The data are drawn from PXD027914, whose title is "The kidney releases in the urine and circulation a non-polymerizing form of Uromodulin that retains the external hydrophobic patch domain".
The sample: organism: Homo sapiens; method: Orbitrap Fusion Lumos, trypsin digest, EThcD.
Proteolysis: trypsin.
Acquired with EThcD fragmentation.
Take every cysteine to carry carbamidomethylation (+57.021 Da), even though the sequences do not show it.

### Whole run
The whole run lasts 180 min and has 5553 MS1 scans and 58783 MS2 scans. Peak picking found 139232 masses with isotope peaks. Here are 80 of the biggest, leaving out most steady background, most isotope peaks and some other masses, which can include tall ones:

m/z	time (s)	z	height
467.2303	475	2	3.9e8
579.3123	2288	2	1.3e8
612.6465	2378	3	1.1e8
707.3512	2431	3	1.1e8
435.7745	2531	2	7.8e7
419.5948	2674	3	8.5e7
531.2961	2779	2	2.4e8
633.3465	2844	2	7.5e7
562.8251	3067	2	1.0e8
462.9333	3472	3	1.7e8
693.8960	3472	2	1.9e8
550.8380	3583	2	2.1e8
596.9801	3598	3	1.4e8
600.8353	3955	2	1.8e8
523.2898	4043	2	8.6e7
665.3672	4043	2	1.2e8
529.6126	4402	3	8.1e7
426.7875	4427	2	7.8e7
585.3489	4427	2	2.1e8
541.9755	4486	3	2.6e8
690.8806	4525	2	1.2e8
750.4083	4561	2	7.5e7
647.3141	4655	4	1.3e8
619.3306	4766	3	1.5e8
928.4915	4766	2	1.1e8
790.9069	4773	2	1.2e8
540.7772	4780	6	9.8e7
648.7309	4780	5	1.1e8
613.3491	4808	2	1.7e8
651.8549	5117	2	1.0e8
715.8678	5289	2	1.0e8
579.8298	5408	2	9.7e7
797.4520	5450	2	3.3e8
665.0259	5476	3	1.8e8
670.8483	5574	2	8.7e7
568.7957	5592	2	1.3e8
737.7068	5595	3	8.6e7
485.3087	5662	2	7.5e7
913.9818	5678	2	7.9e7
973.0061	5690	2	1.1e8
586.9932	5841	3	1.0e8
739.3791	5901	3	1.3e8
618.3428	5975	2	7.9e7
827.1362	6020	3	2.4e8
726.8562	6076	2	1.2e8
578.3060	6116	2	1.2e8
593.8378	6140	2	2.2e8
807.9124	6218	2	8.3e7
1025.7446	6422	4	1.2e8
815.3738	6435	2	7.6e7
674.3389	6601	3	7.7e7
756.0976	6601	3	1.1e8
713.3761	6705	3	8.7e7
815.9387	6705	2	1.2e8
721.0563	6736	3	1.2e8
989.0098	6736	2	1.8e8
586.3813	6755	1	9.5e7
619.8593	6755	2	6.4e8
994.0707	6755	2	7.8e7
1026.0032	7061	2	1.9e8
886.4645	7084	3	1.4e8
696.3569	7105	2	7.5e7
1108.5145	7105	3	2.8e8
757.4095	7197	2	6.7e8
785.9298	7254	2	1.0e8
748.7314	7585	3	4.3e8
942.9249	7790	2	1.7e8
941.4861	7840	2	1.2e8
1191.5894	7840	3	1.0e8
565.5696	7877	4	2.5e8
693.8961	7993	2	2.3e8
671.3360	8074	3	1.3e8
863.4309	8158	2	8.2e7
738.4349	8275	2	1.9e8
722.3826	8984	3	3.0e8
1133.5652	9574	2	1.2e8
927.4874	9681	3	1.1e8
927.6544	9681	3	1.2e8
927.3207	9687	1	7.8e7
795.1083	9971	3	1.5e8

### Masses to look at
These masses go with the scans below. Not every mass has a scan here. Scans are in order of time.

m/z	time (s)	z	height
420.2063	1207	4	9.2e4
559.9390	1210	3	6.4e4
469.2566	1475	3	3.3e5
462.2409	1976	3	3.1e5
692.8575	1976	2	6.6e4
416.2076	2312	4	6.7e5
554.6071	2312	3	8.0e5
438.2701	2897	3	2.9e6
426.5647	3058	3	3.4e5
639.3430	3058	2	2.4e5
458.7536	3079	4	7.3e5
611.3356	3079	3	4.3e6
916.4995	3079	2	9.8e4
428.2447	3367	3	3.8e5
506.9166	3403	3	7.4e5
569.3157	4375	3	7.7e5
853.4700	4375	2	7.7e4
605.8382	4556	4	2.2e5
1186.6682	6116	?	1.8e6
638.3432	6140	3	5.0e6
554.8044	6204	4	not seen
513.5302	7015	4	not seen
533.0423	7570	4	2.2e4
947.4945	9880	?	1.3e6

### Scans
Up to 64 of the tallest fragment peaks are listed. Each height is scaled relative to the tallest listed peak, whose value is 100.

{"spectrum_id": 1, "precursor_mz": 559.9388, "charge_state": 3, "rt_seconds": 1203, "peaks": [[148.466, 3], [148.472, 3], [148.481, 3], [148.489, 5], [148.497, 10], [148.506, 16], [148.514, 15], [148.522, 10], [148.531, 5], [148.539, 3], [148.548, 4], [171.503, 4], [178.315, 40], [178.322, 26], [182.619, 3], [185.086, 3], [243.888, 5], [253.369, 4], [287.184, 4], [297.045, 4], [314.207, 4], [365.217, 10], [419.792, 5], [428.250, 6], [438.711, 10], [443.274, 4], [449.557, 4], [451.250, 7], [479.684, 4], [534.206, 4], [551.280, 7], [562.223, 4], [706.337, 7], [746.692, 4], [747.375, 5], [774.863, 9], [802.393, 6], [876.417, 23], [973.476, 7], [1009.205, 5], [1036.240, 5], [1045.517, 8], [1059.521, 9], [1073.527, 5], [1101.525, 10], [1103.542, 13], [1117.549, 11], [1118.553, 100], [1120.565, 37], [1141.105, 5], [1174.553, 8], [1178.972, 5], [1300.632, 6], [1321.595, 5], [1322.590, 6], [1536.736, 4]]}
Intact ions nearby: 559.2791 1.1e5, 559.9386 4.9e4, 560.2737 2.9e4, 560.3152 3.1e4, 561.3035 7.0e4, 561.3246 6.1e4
Marked peaks: 876.417 y7 | 438.711 y7²⁺ | 1103.542 y10 +GGL | 973.476 z8 | 1300.632 z12 | 802.393 b8 | 706.337 c7 | 1045.517 c10 +LPE | 1174.553 c11 +E | 1321.595 c12 +M(ox) | 774.863 c14²⁺ +NL | 1322.590 c12 iso1
Proposed sequence: SHHNVGGLPEEM(ox)NLK (99%)

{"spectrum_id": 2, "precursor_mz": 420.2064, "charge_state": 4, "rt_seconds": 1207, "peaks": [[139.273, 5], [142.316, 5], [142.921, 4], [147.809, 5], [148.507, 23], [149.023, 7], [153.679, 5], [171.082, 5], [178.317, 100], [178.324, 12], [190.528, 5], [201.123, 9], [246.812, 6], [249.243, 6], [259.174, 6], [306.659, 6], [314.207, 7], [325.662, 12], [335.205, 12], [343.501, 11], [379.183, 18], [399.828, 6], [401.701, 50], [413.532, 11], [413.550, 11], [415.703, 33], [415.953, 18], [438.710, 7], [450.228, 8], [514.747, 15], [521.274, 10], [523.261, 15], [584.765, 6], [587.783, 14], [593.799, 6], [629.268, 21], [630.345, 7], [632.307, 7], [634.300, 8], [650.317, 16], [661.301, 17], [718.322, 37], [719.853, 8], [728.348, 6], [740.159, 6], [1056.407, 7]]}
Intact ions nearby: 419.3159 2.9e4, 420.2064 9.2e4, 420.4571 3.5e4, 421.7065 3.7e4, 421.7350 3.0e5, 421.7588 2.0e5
Marked peaks: 521.274 y4 | 650.317 y5 +E | 325.662 y5²⁺ | 438.710 y7²⁺ +PE | 634.300 z5 | 593.799 z11²⁺ | 401.701 b8²⁺ | 450.228 b9²⁺ +P | 514.747 b10²⁺ +E | 343.501 b10³⁺ | 379.183 c3 +SHH | 523.261 c10²⁺ | 587.783 c11²⁺ +E | 661.301 c12²⁺ +M(ox) | 718.322 c13²⁺ +N | 632.307 y5-H2O | 415.703 prec-H2O⁴⁺ | 415.953 prec-NH3⁴⁺
Proposed sequence: SHHNVGGLPEEM(ox)NLK (99%)

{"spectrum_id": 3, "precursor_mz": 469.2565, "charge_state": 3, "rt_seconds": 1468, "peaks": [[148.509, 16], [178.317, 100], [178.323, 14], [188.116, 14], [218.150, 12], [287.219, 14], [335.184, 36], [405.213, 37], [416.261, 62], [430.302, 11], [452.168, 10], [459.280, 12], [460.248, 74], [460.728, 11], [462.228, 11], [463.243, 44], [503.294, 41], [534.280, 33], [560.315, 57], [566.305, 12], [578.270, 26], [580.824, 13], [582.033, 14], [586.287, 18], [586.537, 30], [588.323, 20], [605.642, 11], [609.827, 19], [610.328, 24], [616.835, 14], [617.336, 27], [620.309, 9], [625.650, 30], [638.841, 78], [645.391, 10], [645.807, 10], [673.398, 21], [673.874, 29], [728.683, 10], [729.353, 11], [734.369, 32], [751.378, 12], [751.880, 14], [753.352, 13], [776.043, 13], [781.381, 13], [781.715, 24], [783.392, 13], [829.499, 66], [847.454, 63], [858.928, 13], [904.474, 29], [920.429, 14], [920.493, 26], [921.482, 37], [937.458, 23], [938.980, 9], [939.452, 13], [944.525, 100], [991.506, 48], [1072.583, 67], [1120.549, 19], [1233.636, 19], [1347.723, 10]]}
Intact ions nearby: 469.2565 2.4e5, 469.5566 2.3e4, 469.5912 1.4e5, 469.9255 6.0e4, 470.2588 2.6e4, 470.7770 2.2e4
Marked peaks: 920.493 y8 | 188.116 z2 +GK | 335.184 z3 +F | 463.243 z4 +Q | 578.270 z5 +D | 734.369 z6 +R | 847.454 z7 +L | 904.474 z8 +G | 991.506 z9 +S | 1120.549 z10 +E | 1233.636 z11 +L | 287.219 c2 +RL | 416.261 c3 +E | 503.294 c4 +S | 560.315 c5 +G | 673.398 c6 +L | 829.499 c7 +R | 944.525 c8 +D | 1072.583 c9 +Q | 610.328 c10²⁺ +F | 638.841 c11²⁺ +G
Proposed sequence: RLESGLRDQFGK (99%)

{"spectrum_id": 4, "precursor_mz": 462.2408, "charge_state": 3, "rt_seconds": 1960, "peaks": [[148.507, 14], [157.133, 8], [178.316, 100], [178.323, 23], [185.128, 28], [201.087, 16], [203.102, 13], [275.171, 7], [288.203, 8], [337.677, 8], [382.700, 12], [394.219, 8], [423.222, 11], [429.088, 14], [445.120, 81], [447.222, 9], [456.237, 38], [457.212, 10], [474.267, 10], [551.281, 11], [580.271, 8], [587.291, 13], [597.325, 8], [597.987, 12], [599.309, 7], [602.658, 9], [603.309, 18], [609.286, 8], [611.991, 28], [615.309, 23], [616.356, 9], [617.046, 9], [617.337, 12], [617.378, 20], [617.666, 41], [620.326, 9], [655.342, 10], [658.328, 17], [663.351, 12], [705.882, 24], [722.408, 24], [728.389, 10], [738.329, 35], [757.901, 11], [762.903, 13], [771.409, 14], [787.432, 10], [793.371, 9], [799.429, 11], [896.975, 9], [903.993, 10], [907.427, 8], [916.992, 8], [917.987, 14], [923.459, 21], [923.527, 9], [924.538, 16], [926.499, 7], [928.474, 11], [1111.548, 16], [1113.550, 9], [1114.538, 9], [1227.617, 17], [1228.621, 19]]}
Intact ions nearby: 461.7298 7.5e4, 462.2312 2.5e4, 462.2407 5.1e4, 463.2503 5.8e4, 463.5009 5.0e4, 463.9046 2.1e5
Marked peaks: 288.203 y2 +LR | 474.267 y4 +AD | 603.309 y5 +E | 337.677 y6²⁺ +A | 787.432 y7 +L | 394.219 y7²⁺ | 587.291 z5 | 658.328 z6 +A | 771.409 z7 +L | 1111.548 z10 +NPE | 620.326 z11²⁺ +K | 275.171 c2 +EK | 615.309 c5 +NPE | 728.389 c6 +L | 799.429 c7 +A | 928.474 c8 +E | 1114.538 c10 +AD | 1227.617 c11 +L | 580.271 b5-H2O | 382.700 b7-H2O²⁺ | 447.222 b8-H2O²⁺ | 456.237 prec-H2O³⁺ | 1228.621 c11 iso1
Proposed sequence: EKNPELAEADLR (99%)

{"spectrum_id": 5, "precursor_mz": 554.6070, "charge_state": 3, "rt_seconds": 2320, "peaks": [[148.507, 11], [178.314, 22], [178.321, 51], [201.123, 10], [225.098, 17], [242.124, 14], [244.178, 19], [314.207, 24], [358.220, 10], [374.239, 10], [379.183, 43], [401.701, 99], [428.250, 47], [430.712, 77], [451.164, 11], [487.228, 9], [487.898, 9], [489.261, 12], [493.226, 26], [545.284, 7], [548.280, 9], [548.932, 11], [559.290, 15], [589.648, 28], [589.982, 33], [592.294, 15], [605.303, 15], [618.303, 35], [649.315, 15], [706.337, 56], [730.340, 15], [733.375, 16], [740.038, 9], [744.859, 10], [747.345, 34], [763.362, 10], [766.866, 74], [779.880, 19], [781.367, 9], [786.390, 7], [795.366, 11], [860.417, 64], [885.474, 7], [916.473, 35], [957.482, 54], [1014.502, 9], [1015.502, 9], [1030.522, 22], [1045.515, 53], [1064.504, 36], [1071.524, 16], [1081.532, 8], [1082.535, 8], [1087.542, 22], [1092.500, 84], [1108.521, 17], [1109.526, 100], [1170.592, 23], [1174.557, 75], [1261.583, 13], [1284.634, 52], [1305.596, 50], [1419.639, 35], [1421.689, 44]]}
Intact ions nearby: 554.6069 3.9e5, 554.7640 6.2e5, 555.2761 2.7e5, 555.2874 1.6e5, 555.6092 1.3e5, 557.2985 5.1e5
Relative to scan 1, this peptide measures about 16.00 Da lighter. Shared peaks include that scan's c7, c10 and c11. Shifted by that mass, divided by the ion's charge: that scan's c12 to 1305.596, c14²⁺ to 766.866, y7 to 860.417, y7²⁺ to 430.712, y10 to 1087.542.
Marked peaks: 374.239 y3 +NLK | 763.362 y6 +EEM | 860.417 y7 +P | 430.712 y7²⁺ | 1030.522 y9 +GL | 1087.542 y10 +G | 244.178 z2 +LK | 358.220 z3 +N | 489.261 z4 +M | 618.303 z5 +E | 747.345 z6 +E | 957.482 z8 +LP | 1014.502 z9 +G | 1071.524 z10 +G | 1170.592 z11 +V | 1284.634 z12 +N | 1421.689 z13 +H | 779.880 z14²⁺ +H | 225.098 b2 +SH | 401.701 b8²⁺ | 242.124 c2 +SH | 379.183 c3 +H | 493.226 c4 +N | 592.294 c5 +V | 649.315 c6 +G | 706.337 c7 +G | 916.473 c9 +LP | 1045.515 c10 +E | 1174.557 c11 +E | 1305.596 c12 +M | 1419.639 c13 +N | 766.866 c14²⁺ +L | 548.932 prec-NH3³⁺ | 1015.502 z9 iso1
Proposed sequence: SHHNVGGLPEEMNLK (99%)

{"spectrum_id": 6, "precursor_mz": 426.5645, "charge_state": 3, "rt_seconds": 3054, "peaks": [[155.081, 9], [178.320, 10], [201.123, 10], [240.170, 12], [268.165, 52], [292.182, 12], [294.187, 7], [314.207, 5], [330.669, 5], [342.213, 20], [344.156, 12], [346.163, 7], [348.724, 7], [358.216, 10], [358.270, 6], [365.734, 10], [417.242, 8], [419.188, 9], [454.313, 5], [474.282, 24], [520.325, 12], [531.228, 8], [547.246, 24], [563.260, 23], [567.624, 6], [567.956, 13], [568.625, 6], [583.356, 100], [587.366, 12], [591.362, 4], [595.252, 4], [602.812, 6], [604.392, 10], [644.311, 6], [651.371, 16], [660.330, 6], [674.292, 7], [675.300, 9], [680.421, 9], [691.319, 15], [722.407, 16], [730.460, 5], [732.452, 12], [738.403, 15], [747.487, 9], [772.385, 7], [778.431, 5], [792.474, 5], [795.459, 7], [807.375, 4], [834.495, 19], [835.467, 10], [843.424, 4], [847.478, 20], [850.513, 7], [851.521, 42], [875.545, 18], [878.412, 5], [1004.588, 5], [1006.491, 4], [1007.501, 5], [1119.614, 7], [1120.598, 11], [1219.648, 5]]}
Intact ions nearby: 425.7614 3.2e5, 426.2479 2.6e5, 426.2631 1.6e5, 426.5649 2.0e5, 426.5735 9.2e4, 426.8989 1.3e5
Marked peaks: 563.260 y4 | 691.319 y5 +Q | 346.163 y5²⁺ | 547.246 z4 | 675.300 z5 +Q | 1006.491 z8 +AFI | 474.282 b4 | 587.366 b5 +I | 294.187 b5²⁺ | 358.216 b6²⁺ +Q | 604.392 c5 | 732.452 c6 +Q | 847.478 c7 +D | 1007.501 c8 +C | 1120.598 c9 +L | 674.292 y5-NH3
Proposed sequence: RVAFIQDCLR (99%)

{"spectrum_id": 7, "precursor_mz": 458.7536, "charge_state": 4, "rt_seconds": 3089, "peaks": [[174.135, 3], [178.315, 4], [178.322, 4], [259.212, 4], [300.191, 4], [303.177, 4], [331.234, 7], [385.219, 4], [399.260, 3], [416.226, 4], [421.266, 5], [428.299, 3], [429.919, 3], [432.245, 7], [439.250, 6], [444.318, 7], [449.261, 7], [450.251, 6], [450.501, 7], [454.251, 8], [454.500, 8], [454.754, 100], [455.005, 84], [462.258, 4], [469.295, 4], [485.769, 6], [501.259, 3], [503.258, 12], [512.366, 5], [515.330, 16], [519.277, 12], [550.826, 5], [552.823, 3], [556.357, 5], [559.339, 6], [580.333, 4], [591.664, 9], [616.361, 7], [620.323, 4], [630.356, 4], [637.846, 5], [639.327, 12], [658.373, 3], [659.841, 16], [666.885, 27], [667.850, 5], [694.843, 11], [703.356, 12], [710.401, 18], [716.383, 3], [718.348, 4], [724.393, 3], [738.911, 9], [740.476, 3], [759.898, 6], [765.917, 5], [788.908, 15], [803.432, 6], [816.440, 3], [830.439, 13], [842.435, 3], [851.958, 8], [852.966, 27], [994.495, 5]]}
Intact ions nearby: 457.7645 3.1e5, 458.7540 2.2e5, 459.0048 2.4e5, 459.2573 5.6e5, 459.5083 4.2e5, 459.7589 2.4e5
Marked peaks: 331.234 y3 +LAK | 444.318 y4 +I | 552.823 y10²⁺ | 667.850 y12²⁺ +DD | 724.393 y13²⁺ +L | 428.299 z4 | 556.357 z5 +Q | 432.245 z8²⁺ +YGS | 659.841 z12²⁺ | 716.383 z13²⁺ +L | 765.917 z14²⁺ +V | 830.439 z15²⁺ +E | 385.219 b3 +REV | 694.843 b12²⁺ | 501.259 b13³⁺ +I | 174.135 c1 +R | 303.177 c2 +E | 515.330 c4 +VL | 630.356 c5 +D | 842.435 c7 +DP | 485.769 c8²⁺ +K | 639.327 c11²⁺ +YGS | 703.356 c12²⁺ +Q | 759.898 c13²⁺ +I | 816.440 c14²⁺ +L | 851.958 c15²⁺ +A | 454.251 prec-H2O⁴⁺ | 454.500 prec-NH3⁴⁺
Proposed sequence: REVLDDPKYGSQILAK (99%)

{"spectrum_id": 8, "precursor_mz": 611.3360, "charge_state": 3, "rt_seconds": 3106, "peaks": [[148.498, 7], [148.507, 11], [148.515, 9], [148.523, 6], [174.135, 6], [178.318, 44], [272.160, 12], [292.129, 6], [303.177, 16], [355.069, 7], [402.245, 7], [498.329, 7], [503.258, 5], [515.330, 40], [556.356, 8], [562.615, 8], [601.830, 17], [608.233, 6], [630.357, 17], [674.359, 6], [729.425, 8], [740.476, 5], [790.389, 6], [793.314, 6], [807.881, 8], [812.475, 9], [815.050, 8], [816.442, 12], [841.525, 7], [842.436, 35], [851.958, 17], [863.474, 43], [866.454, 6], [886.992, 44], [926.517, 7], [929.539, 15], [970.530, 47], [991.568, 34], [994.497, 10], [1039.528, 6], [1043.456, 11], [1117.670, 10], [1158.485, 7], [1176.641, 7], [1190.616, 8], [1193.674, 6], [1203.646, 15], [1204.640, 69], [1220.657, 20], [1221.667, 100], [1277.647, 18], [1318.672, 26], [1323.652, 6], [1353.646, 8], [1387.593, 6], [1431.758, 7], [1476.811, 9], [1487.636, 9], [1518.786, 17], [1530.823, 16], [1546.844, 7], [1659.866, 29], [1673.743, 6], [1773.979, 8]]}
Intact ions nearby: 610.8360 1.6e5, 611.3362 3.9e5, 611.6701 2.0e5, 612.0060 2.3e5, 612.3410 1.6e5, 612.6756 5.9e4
The same neutral mass as scan 7, in a different charge state and at about the same time. Recurring here: scan 7's c1, c2, c4, c5, c7, c14²⁺, c15²⁺ and z5.
Marked peaks: 1546.844 y14 | 556.356 z5 | 863.474 z8 +YGS | 991.568 z9 +K | 1203.646 z11 +DP | 1318.672 z12 +D | 1431.758 z13 +L | 1530.823 z14 +V | 1659.866 z15 +E | 174.135 c1 +R | 303.177 c2 +E | 402.245 c3 +V | 515.330 c4 +L | 630.357 c5 +D | 842.436 c7 +DP | 970.530 c8 +K | 1190.616 c10 +YG | 1277.647 c11 +S | 1518.786 c13 +QI | 816.442 c14²⁺ +L | 851.958 c15²⁺ +A
Proposed sequence: REVLDDPKYGSQILAK (99%)

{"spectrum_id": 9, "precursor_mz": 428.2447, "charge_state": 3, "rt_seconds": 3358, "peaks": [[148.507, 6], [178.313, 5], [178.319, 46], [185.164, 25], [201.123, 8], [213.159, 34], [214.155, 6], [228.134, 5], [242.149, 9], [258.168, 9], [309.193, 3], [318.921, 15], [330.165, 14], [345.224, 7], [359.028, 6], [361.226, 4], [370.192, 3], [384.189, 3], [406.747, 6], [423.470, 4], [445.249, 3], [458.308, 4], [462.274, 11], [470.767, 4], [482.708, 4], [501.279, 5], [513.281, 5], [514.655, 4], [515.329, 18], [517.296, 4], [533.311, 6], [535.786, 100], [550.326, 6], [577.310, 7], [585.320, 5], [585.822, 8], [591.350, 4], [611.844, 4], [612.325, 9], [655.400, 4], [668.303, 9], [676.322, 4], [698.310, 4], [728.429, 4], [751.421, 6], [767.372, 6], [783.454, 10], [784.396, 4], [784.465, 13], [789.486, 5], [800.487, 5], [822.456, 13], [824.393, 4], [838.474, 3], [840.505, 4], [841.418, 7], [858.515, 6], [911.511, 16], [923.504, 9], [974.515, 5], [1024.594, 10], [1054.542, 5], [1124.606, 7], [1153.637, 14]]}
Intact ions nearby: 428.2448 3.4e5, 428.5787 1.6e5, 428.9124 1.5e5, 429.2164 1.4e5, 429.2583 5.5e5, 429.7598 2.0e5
Marked peaks: 517.296 y4 | 838.474 y7 +ALH | 535.786 y9²⁺ +MT | 585.320 y10²⁺ +V | 501.279 z4 | 751.421 z6 +LH | 822.456 z7 +A | 923.504 z8 +T | 1054.542 z9 +M | 577.310 z10²⁺ +V | 213.159 b2 +LV | 445.249 b4 +MT | 361.226 c3 +LVM | 462.274 c4 +T | 533.311 c5 +A | 783.454 c7 +LH | 911.511 c8 +Q | 1024.594 c9 +L | 1153.637 c10 +E | 185.164 a2 | 214.155 int QL-CO | 242.149 int QL
Proposed sequence: LVMTALHQLEK (50%) or IVMTALHQLEK (50%)
These differ only by I and L, which have the same mass.

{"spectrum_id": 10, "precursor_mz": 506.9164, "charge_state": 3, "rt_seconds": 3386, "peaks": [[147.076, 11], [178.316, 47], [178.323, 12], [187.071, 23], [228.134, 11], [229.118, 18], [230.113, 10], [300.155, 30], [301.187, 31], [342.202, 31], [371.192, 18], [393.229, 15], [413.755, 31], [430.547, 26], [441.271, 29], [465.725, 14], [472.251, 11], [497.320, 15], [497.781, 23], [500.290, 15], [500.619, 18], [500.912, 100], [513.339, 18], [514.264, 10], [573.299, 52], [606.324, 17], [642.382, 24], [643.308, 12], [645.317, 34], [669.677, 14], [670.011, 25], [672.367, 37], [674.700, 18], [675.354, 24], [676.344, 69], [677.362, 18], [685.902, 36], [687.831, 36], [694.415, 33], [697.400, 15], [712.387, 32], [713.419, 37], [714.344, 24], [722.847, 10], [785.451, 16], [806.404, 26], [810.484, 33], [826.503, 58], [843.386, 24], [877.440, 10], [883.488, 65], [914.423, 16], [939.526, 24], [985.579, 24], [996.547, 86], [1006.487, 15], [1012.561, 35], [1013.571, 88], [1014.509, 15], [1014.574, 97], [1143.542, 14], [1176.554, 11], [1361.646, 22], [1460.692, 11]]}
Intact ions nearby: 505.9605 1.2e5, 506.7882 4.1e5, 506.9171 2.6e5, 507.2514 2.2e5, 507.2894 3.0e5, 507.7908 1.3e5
Marked peaks: 465.725 y8²⁺ | 645.317 y11²⁺ +PYV | 430.547 y11³⁺ | 514.264 z4 | 643.308 z5 +E | 714.344 z6 +A | 843.386 z7 +E | 914.423 z8 +A | 1176.554 z10 +YV | 687.831 z12²⁺ +TP | 230.113 b2 +QT | 606.324 c5 | 677.362 c6 +A | 806.404 c7 +E | 877.440 c8 +A | 1006.487 c9 +E | 1143.542 c10 +H | 1361.646 c12 +FA | 500.912 prec-H2O³⁺
Proposed sequence: QTPYVAEAEHFAR (99%)
Probably mixed in: GELAEVLGPK (2+), giving 187.071 b2 | 300.155 b3 | 301.187 y3 | 371.192 b4 | 513.339 y5 | 642.382 y6 | 712.387 b7 | 713.419 y7 | 826.503 y8

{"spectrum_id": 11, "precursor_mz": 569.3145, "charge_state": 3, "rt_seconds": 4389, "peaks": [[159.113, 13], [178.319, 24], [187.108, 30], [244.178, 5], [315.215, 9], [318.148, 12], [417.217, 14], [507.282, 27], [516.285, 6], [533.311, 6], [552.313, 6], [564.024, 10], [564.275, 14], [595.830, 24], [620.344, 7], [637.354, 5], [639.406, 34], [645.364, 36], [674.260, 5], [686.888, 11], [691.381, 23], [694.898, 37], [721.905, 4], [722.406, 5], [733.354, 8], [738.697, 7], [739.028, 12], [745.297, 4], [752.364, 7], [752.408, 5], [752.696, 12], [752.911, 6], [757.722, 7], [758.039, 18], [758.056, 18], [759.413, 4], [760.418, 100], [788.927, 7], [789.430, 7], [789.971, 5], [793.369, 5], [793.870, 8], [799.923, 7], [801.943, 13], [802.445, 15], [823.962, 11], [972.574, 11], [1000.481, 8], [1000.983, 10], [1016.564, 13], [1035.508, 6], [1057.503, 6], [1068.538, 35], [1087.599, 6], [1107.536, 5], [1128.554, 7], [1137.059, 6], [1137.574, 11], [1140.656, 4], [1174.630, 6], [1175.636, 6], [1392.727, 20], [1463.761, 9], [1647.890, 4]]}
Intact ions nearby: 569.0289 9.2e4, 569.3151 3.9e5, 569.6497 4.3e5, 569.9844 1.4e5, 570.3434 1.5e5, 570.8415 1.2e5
Marked peaks: 552.313 y10²⁺ | 595.830 y11²⁺ +S | 645.364 y12²⁺ +V | 694.898 y13²⁺ +V | 760.418 y14²⁺ +M | 507.282 y14³⁺ | 244.178 z2 +IK | 315.215 z3 +A | 639.406 z6 +RPA | 1016.564 z9 +DVY | 1087.599 z10 +A | 1174.630 z11 +S | 637.354 z12²⁺ +V | 686.888 z13²⁺ +V | 752.408 z14²⁺ +M | 801.943 z15²⁺ +V | 187.108 b2 +SV | 318.148 b3 +M | 417.217 b4 +V | 516.285 b5 +V | 533.311 c5 | 620.344 c6 +S | 691.381 c7 +A | 1068.538 c10 +DVY | 1392.727 c13 +RPA | 1463.761 c14 +A | 788.927 c15²⁺ +I | 1175.636 z11+H | 159.113 a2 | 752.911 z14²⁺ iso1 | 789.430 c15²⁺ iso1 | 802.445 z15²⁺ iso1
Proposed sequence: SVMVVSADVYRPAAIK (99%)

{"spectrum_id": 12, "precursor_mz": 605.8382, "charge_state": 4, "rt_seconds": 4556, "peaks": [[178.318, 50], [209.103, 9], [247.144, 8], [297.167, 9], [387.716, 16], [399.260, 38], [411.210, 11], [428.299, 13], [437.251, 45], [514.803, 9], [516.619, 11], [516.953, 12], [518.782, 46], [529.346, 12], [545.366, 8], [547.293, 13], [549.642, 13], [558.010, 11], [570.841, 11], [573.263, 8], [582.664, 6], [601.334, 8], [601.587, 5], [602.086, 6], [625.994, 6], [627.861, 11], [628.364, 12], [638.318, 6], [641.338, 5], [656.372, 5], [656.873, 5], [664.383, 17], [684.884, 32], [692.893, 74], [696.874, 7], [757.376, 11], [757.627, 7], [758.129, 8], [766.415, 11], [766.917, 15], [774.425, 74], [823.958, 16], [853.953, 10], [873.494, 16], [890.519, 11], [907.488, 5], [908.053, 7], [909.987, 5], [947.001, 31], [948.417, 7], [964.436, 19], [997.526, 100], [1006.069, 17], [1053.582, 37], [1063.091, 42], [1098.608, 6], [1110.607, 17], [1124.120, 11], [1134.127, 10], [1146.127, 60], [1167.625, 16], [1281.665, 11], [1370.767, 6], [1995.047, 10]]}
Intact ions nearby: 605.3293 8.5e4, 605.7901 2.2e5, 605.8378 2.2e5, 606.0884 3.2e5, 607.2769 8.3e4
Marked peaks: 545.366 y5 | 514.803 y10²⁺ | 664.383 y13²⁺ +GNK | 692.893 y14²⁺ +G | 516.619 y15³⁺ +Y | 823.958 y16²⁺ +V | 549.642 y16³⁺ | 582.664 y17³⁺ +V | 428.299 z4 | 529.346 z5 +T | 570.841 z11²⁺ | 627.861 z12²⁺ +N | 656.372 z13²⁺ +G | 684.884 z14²⁺ +G | 766.415 z15²⁺ +Y | 1006.069 z20²⁺ | 1063.091 z21²⁺ +N | 1098.608 z22²⁺ +A | 1134.127 z23²⁺ +A | 209.103 b2 +HA | 774.425 b8 | 387.716 b8²⁺ | 873.494 b9 +V | 437.251 b9²⁺ | 518.782 b10²⁺ +Y | 547.293 b11²⁺ +G | 696.874 b14²⁺ +GNK | 625.994 b19³⁺ | 297.167 c3 +HAA | 411.210 c4 +N | 890.519 c9 | 1053.582 c10 +Y | 1110.607 c11 +G | 1167.625 c12 +G | 1281.665 c13 +N | 641.338 c13²⁺ | 853.953 c17²⁺ | 947.001 c19²⁺ +SV | 997.526 c20²⁺ +T | 1146.127 c23²⁺ +ILA | 601.334 prec-H2O⁴⁺ | 399.260 int TILA | 516.953 y15³⁺ iso1 | 601.587 prec-H2O⁴⁺ iso1 | 628.364 z12²⁺ iso1 | 656.873 z13²⁺ iso1 | 766.917 z15²⁺ iso1
Proposed sequence: HAANIPAVVYGGNKPAESVTILAK (99%)

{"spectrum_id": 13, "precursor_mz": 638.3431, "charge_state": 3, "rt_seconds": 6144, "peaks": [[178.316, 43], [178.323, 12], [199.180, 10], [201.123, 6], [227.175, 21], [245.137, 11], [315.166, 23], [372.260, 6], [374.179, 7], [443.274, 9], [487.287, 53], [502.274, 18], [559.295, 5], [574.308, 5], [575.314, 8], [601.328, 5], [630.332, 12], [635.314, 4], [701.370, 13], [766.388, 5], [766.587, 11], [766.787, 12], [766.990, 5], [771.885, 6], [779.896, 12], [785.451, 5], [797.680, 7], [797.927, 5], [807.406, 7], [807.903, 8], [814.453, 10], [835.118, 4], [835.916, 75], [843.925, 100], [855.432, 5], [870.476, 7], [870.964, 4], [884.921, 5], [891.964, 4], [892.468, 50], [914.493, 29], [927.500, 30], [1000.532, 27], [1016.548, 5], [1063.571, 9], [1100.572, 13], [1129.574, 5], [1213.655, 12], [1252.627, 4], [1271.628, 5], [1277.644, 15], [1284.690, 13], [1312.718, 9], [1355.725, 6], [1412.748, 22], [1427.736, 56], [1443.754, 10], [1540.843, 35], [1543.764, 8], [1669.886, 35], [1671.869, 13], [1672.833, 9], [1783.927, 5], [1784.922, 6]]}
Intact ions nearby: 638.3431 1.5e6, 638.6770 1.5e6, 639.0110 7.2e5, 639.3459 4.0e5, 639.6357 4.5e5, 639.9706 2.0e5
Marked peaks: 575.314 y5 | 1016.548 y9 | 1443.754 y13 | 779.896 y14²⁺ +D | 843.925 y16²⁺ +GA | 245.137 z2 +NK | 374.179 z3 +E | 502.274 z4 +K | 559.295 z5 +G | 630.332 z6 +A | 701.370 z7 +A | 814.453 z8 +I | 1000.532 z9 +W | 1129.574 z10 +E | 1427.736 z13 +NAI | 771.885 z14²⁺ +D | 807.406 z15²⁺ +A | 835.916 z16²⁺ +G | 227.175 b2 +LI | 372.260 c4 | 487.287 c5 +D | 601.328 c6 +N | 785.451 c8 +AI | 914.493 c9 +E | 1100.572 c10 +W | 1213.655 c11 +I | 1284.690 c12 +A | 1355.725 c13 +A | 1412.748 c14 +G | 1540.843 c15 +K | 1669.886 c16 +E | 1783.927 c17 +N | 892.468 c17²⁺ | 315.166 y6-NH3²⁺ | 1543.764 z14+H | 1784.922 z17+H | 199.180 a2 | 807.903 z15²⁺ iso1
Proposed sequence: LIGADNAIEWIAAGKENK (99%)

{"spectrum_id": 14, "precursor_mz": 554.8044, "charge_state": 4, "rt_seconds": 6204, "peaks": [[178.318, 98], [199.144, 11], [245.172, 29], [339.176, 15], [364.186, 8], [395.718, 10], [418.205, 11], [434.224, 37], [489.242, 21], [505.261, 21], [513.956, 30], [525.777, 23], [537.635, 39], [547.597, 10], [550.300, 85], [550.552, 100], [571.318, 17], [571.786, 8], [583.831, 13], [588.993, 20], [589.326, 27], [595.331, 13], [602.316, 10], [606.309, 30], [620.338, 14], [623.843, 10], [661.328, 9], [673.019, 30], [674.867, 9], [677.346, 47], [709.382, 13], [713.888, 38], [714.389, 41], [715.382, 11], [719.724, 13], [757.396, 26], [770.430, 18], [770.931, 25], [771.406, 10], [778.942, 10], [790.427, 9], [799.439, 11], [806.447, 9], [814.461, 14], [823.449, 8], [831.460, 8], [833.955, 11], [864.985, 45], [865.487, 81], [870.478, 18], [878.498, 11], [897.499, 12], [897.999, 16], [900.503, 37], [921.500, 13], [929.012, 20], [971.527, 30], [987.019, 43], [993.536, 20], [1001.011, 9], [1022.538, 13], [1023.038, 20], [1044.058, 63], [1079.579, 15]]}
Marked peaks: 434.224 y4 | 505.261 y5 +A | 606.309 y6 +T | 677.346 y7 +A | 339.176 y7²⁺ | 790.427 y8 +I | 395.718 y8²⁺ | 525.777 y10²⁺ +PY | 418.205 z4 | 489.242 z5 +A | 661.328 z7 +AT | 623.843 z12²⁺ | 799.439 z15²⁺ +HLT | 921.500 z17²⁺ +LM | 987.019 z18²⁺ +M | 1022.538 z19²⁺ +A | 583.831 b10²⁺ | 713.888 b12²⁺ +PY | 770.430 b13²⁺ +I | 513.956 b13³⁺ | 537.635 b14³⁺ +A | 571.318 b15³⁺ +T | 245.172 c2 +RA | 620.338 c5 +MLM | 757.396 c6 +H | 870.478 c7 +L | 971.527 c8 +T | 778.942 c13²⁺ | 814.461 c14²⁺ +A | 864.985 c15²⁺ +T | 900.503 c16²⁺ +A | 929.012 c17²⁺ +G | 993.536 c18²⁺ +E | 1044.058 c19²⁺ +T | 550.300 prec-H2O⁴⁺ | 550.552 prec-NH3⁴⁺ | 714.389 b12²⁺ iso1 | 770.931 b13²⁺ iso1 | 865.487 c15²⁺ iso1 | 1023.038 z19²⁺ iso1
Proposed sequence: RAMLMHLTLVPYIATAGETK (99%)

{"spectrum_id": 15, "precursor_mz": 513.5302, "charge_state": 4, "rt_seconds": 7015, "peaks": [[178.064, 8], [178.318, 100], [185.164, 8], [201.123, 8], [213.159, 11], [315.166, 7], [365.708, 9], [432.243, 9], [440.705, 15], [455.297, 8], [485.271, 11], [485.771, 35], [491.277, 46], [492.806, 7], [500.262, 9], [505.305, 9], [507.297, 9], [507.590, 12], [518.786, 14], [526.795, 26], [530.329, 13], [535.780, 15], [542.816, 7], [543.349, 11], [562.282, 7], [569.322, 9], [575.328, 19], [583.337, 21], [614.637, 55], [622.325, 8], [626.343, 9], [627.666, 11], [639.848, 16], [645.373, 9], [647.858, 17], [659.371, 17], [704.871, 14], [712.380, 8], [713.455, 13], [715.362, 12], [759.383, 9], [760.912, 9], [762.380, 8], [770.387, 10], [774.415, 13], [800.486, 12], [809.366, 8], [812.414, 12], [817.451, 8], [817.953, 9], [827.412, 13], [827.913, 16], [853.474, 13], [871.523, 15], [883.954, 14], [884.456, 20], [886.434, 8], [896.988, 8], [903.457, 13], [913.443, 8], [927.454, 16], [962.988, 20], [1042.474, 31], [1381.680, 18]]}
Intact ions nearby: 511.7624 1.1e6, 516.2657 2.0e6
Marked peaks: 432.243 y4 | 491.277 y9²⁺ | 526.795 y10²⁺ +A | 583.337 y11²⁺ +L | 647.858 y12²⁺ +E | 712.380 y13²⁺ +E | 627.666 y17³⁺ | 518.786 z10²⁺ | 575.328 z11²⁺ +L | 639.848 z12²⁺ +E | 760.912 z14²⁺ +LE | 817.451 z15²⁺ +L | 622.325 z17³⁺ +CA | 886.434 b8 | 645.373 c6 | 774.415 c7 +E | 903.457 c8 +E | 896.988 c17²⁺ | 485.271 y5-H2O | 817.953 z15²⁺ iso1
Proposed sequence: GICALLEELAPQRPAGVEK (99%)

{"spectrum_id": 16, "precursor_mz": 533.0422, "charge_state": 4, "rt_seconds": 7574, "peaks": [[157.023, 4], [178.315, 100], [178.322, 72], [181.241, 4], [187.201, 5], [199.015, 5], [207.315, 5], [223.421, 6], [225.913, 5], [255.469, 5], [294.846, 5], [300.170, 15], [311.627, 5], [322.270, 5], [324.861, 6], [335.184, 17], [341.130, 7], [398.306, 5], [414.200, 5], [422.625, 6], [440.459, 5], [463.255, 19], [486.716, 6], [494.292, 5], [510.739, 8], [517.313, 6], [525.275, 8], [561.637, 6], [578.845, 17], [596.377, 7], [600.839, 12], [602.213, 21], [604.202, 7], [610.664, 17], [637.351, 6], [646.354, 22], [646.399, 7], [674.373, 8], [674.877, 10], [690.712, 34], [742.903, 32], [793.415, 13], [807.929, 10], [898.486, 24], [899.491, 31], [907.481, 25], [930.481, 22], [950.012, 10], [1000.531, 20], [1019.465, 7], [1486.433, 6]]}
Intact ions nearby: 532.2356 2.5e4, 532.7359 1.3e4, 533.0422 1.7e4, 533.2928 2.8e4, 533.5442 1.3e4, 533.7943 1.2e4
Marked peaks: 610.664 y16³⁺ | 335.184 z3 +FGK | 646.399 z6 +VIV | 600.839 z11²⁺ | 674.373 z12²⁺ +F | 742.903 z13²⁺ +H | 907.481 z16²⁺ +SIE | 300.170 b2 +LW | 517.313 c4 | 646.354 c5 +E | 930.481 c7 +HF | 898.486 c15²⁺ | 1000.531 c17²⁺ +FG | 674.877 z12²⁺ iso1
Proposed sequence: LWSIEHFDVKPDVIVFGK (90%)

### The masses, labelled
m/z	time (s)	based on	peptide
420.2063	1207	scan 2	SHHNVGGLPEEM(ox)NLK
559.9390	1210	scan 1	SHHNVGGLPEEM(ox)NLK
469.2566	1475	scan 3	RLESGLRDQFGK
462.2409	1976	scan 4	EKNPELAEADLR
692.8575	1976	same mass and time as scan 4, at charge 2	EKNPELAEADLR
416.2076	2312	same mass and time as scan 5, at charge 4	SHHNVGGLPEEMNLK
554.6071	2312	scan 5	SHHNVGGLPEEMNLK
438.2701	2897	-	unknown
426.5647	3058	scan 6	RVAFIQDCLR
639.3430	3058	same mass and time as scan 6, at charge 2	RVAFIQDCLR
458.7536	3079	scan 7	REVLDDPKYGSQILAK
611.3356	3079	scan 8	REVLDDPKYGSQILAK
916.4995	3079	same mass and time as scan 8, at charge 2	REVLDDPKYGSQILAK
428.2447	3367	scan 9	LVMTALHQLEK (I or L uncertain)
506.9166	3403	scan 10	QTPYVAEAEHFAR
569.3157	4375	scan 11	SVMVVSADVYRPAAIK
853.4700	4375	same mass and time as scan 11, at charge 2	SVMVVSADVYRPAAIK
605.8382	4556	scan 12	HAANIPAVVYGGNKPAESVTILAK
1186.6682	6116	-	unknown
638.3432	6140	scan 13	LIGADNAIEWIAAGKENK
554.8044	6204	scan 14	RAMLMHLTLVPYIATAGETK
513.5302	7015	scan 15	GICALLEELAPQRPAGVEK
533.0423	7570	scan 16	LWSIEHFDVKPDVIVFGK
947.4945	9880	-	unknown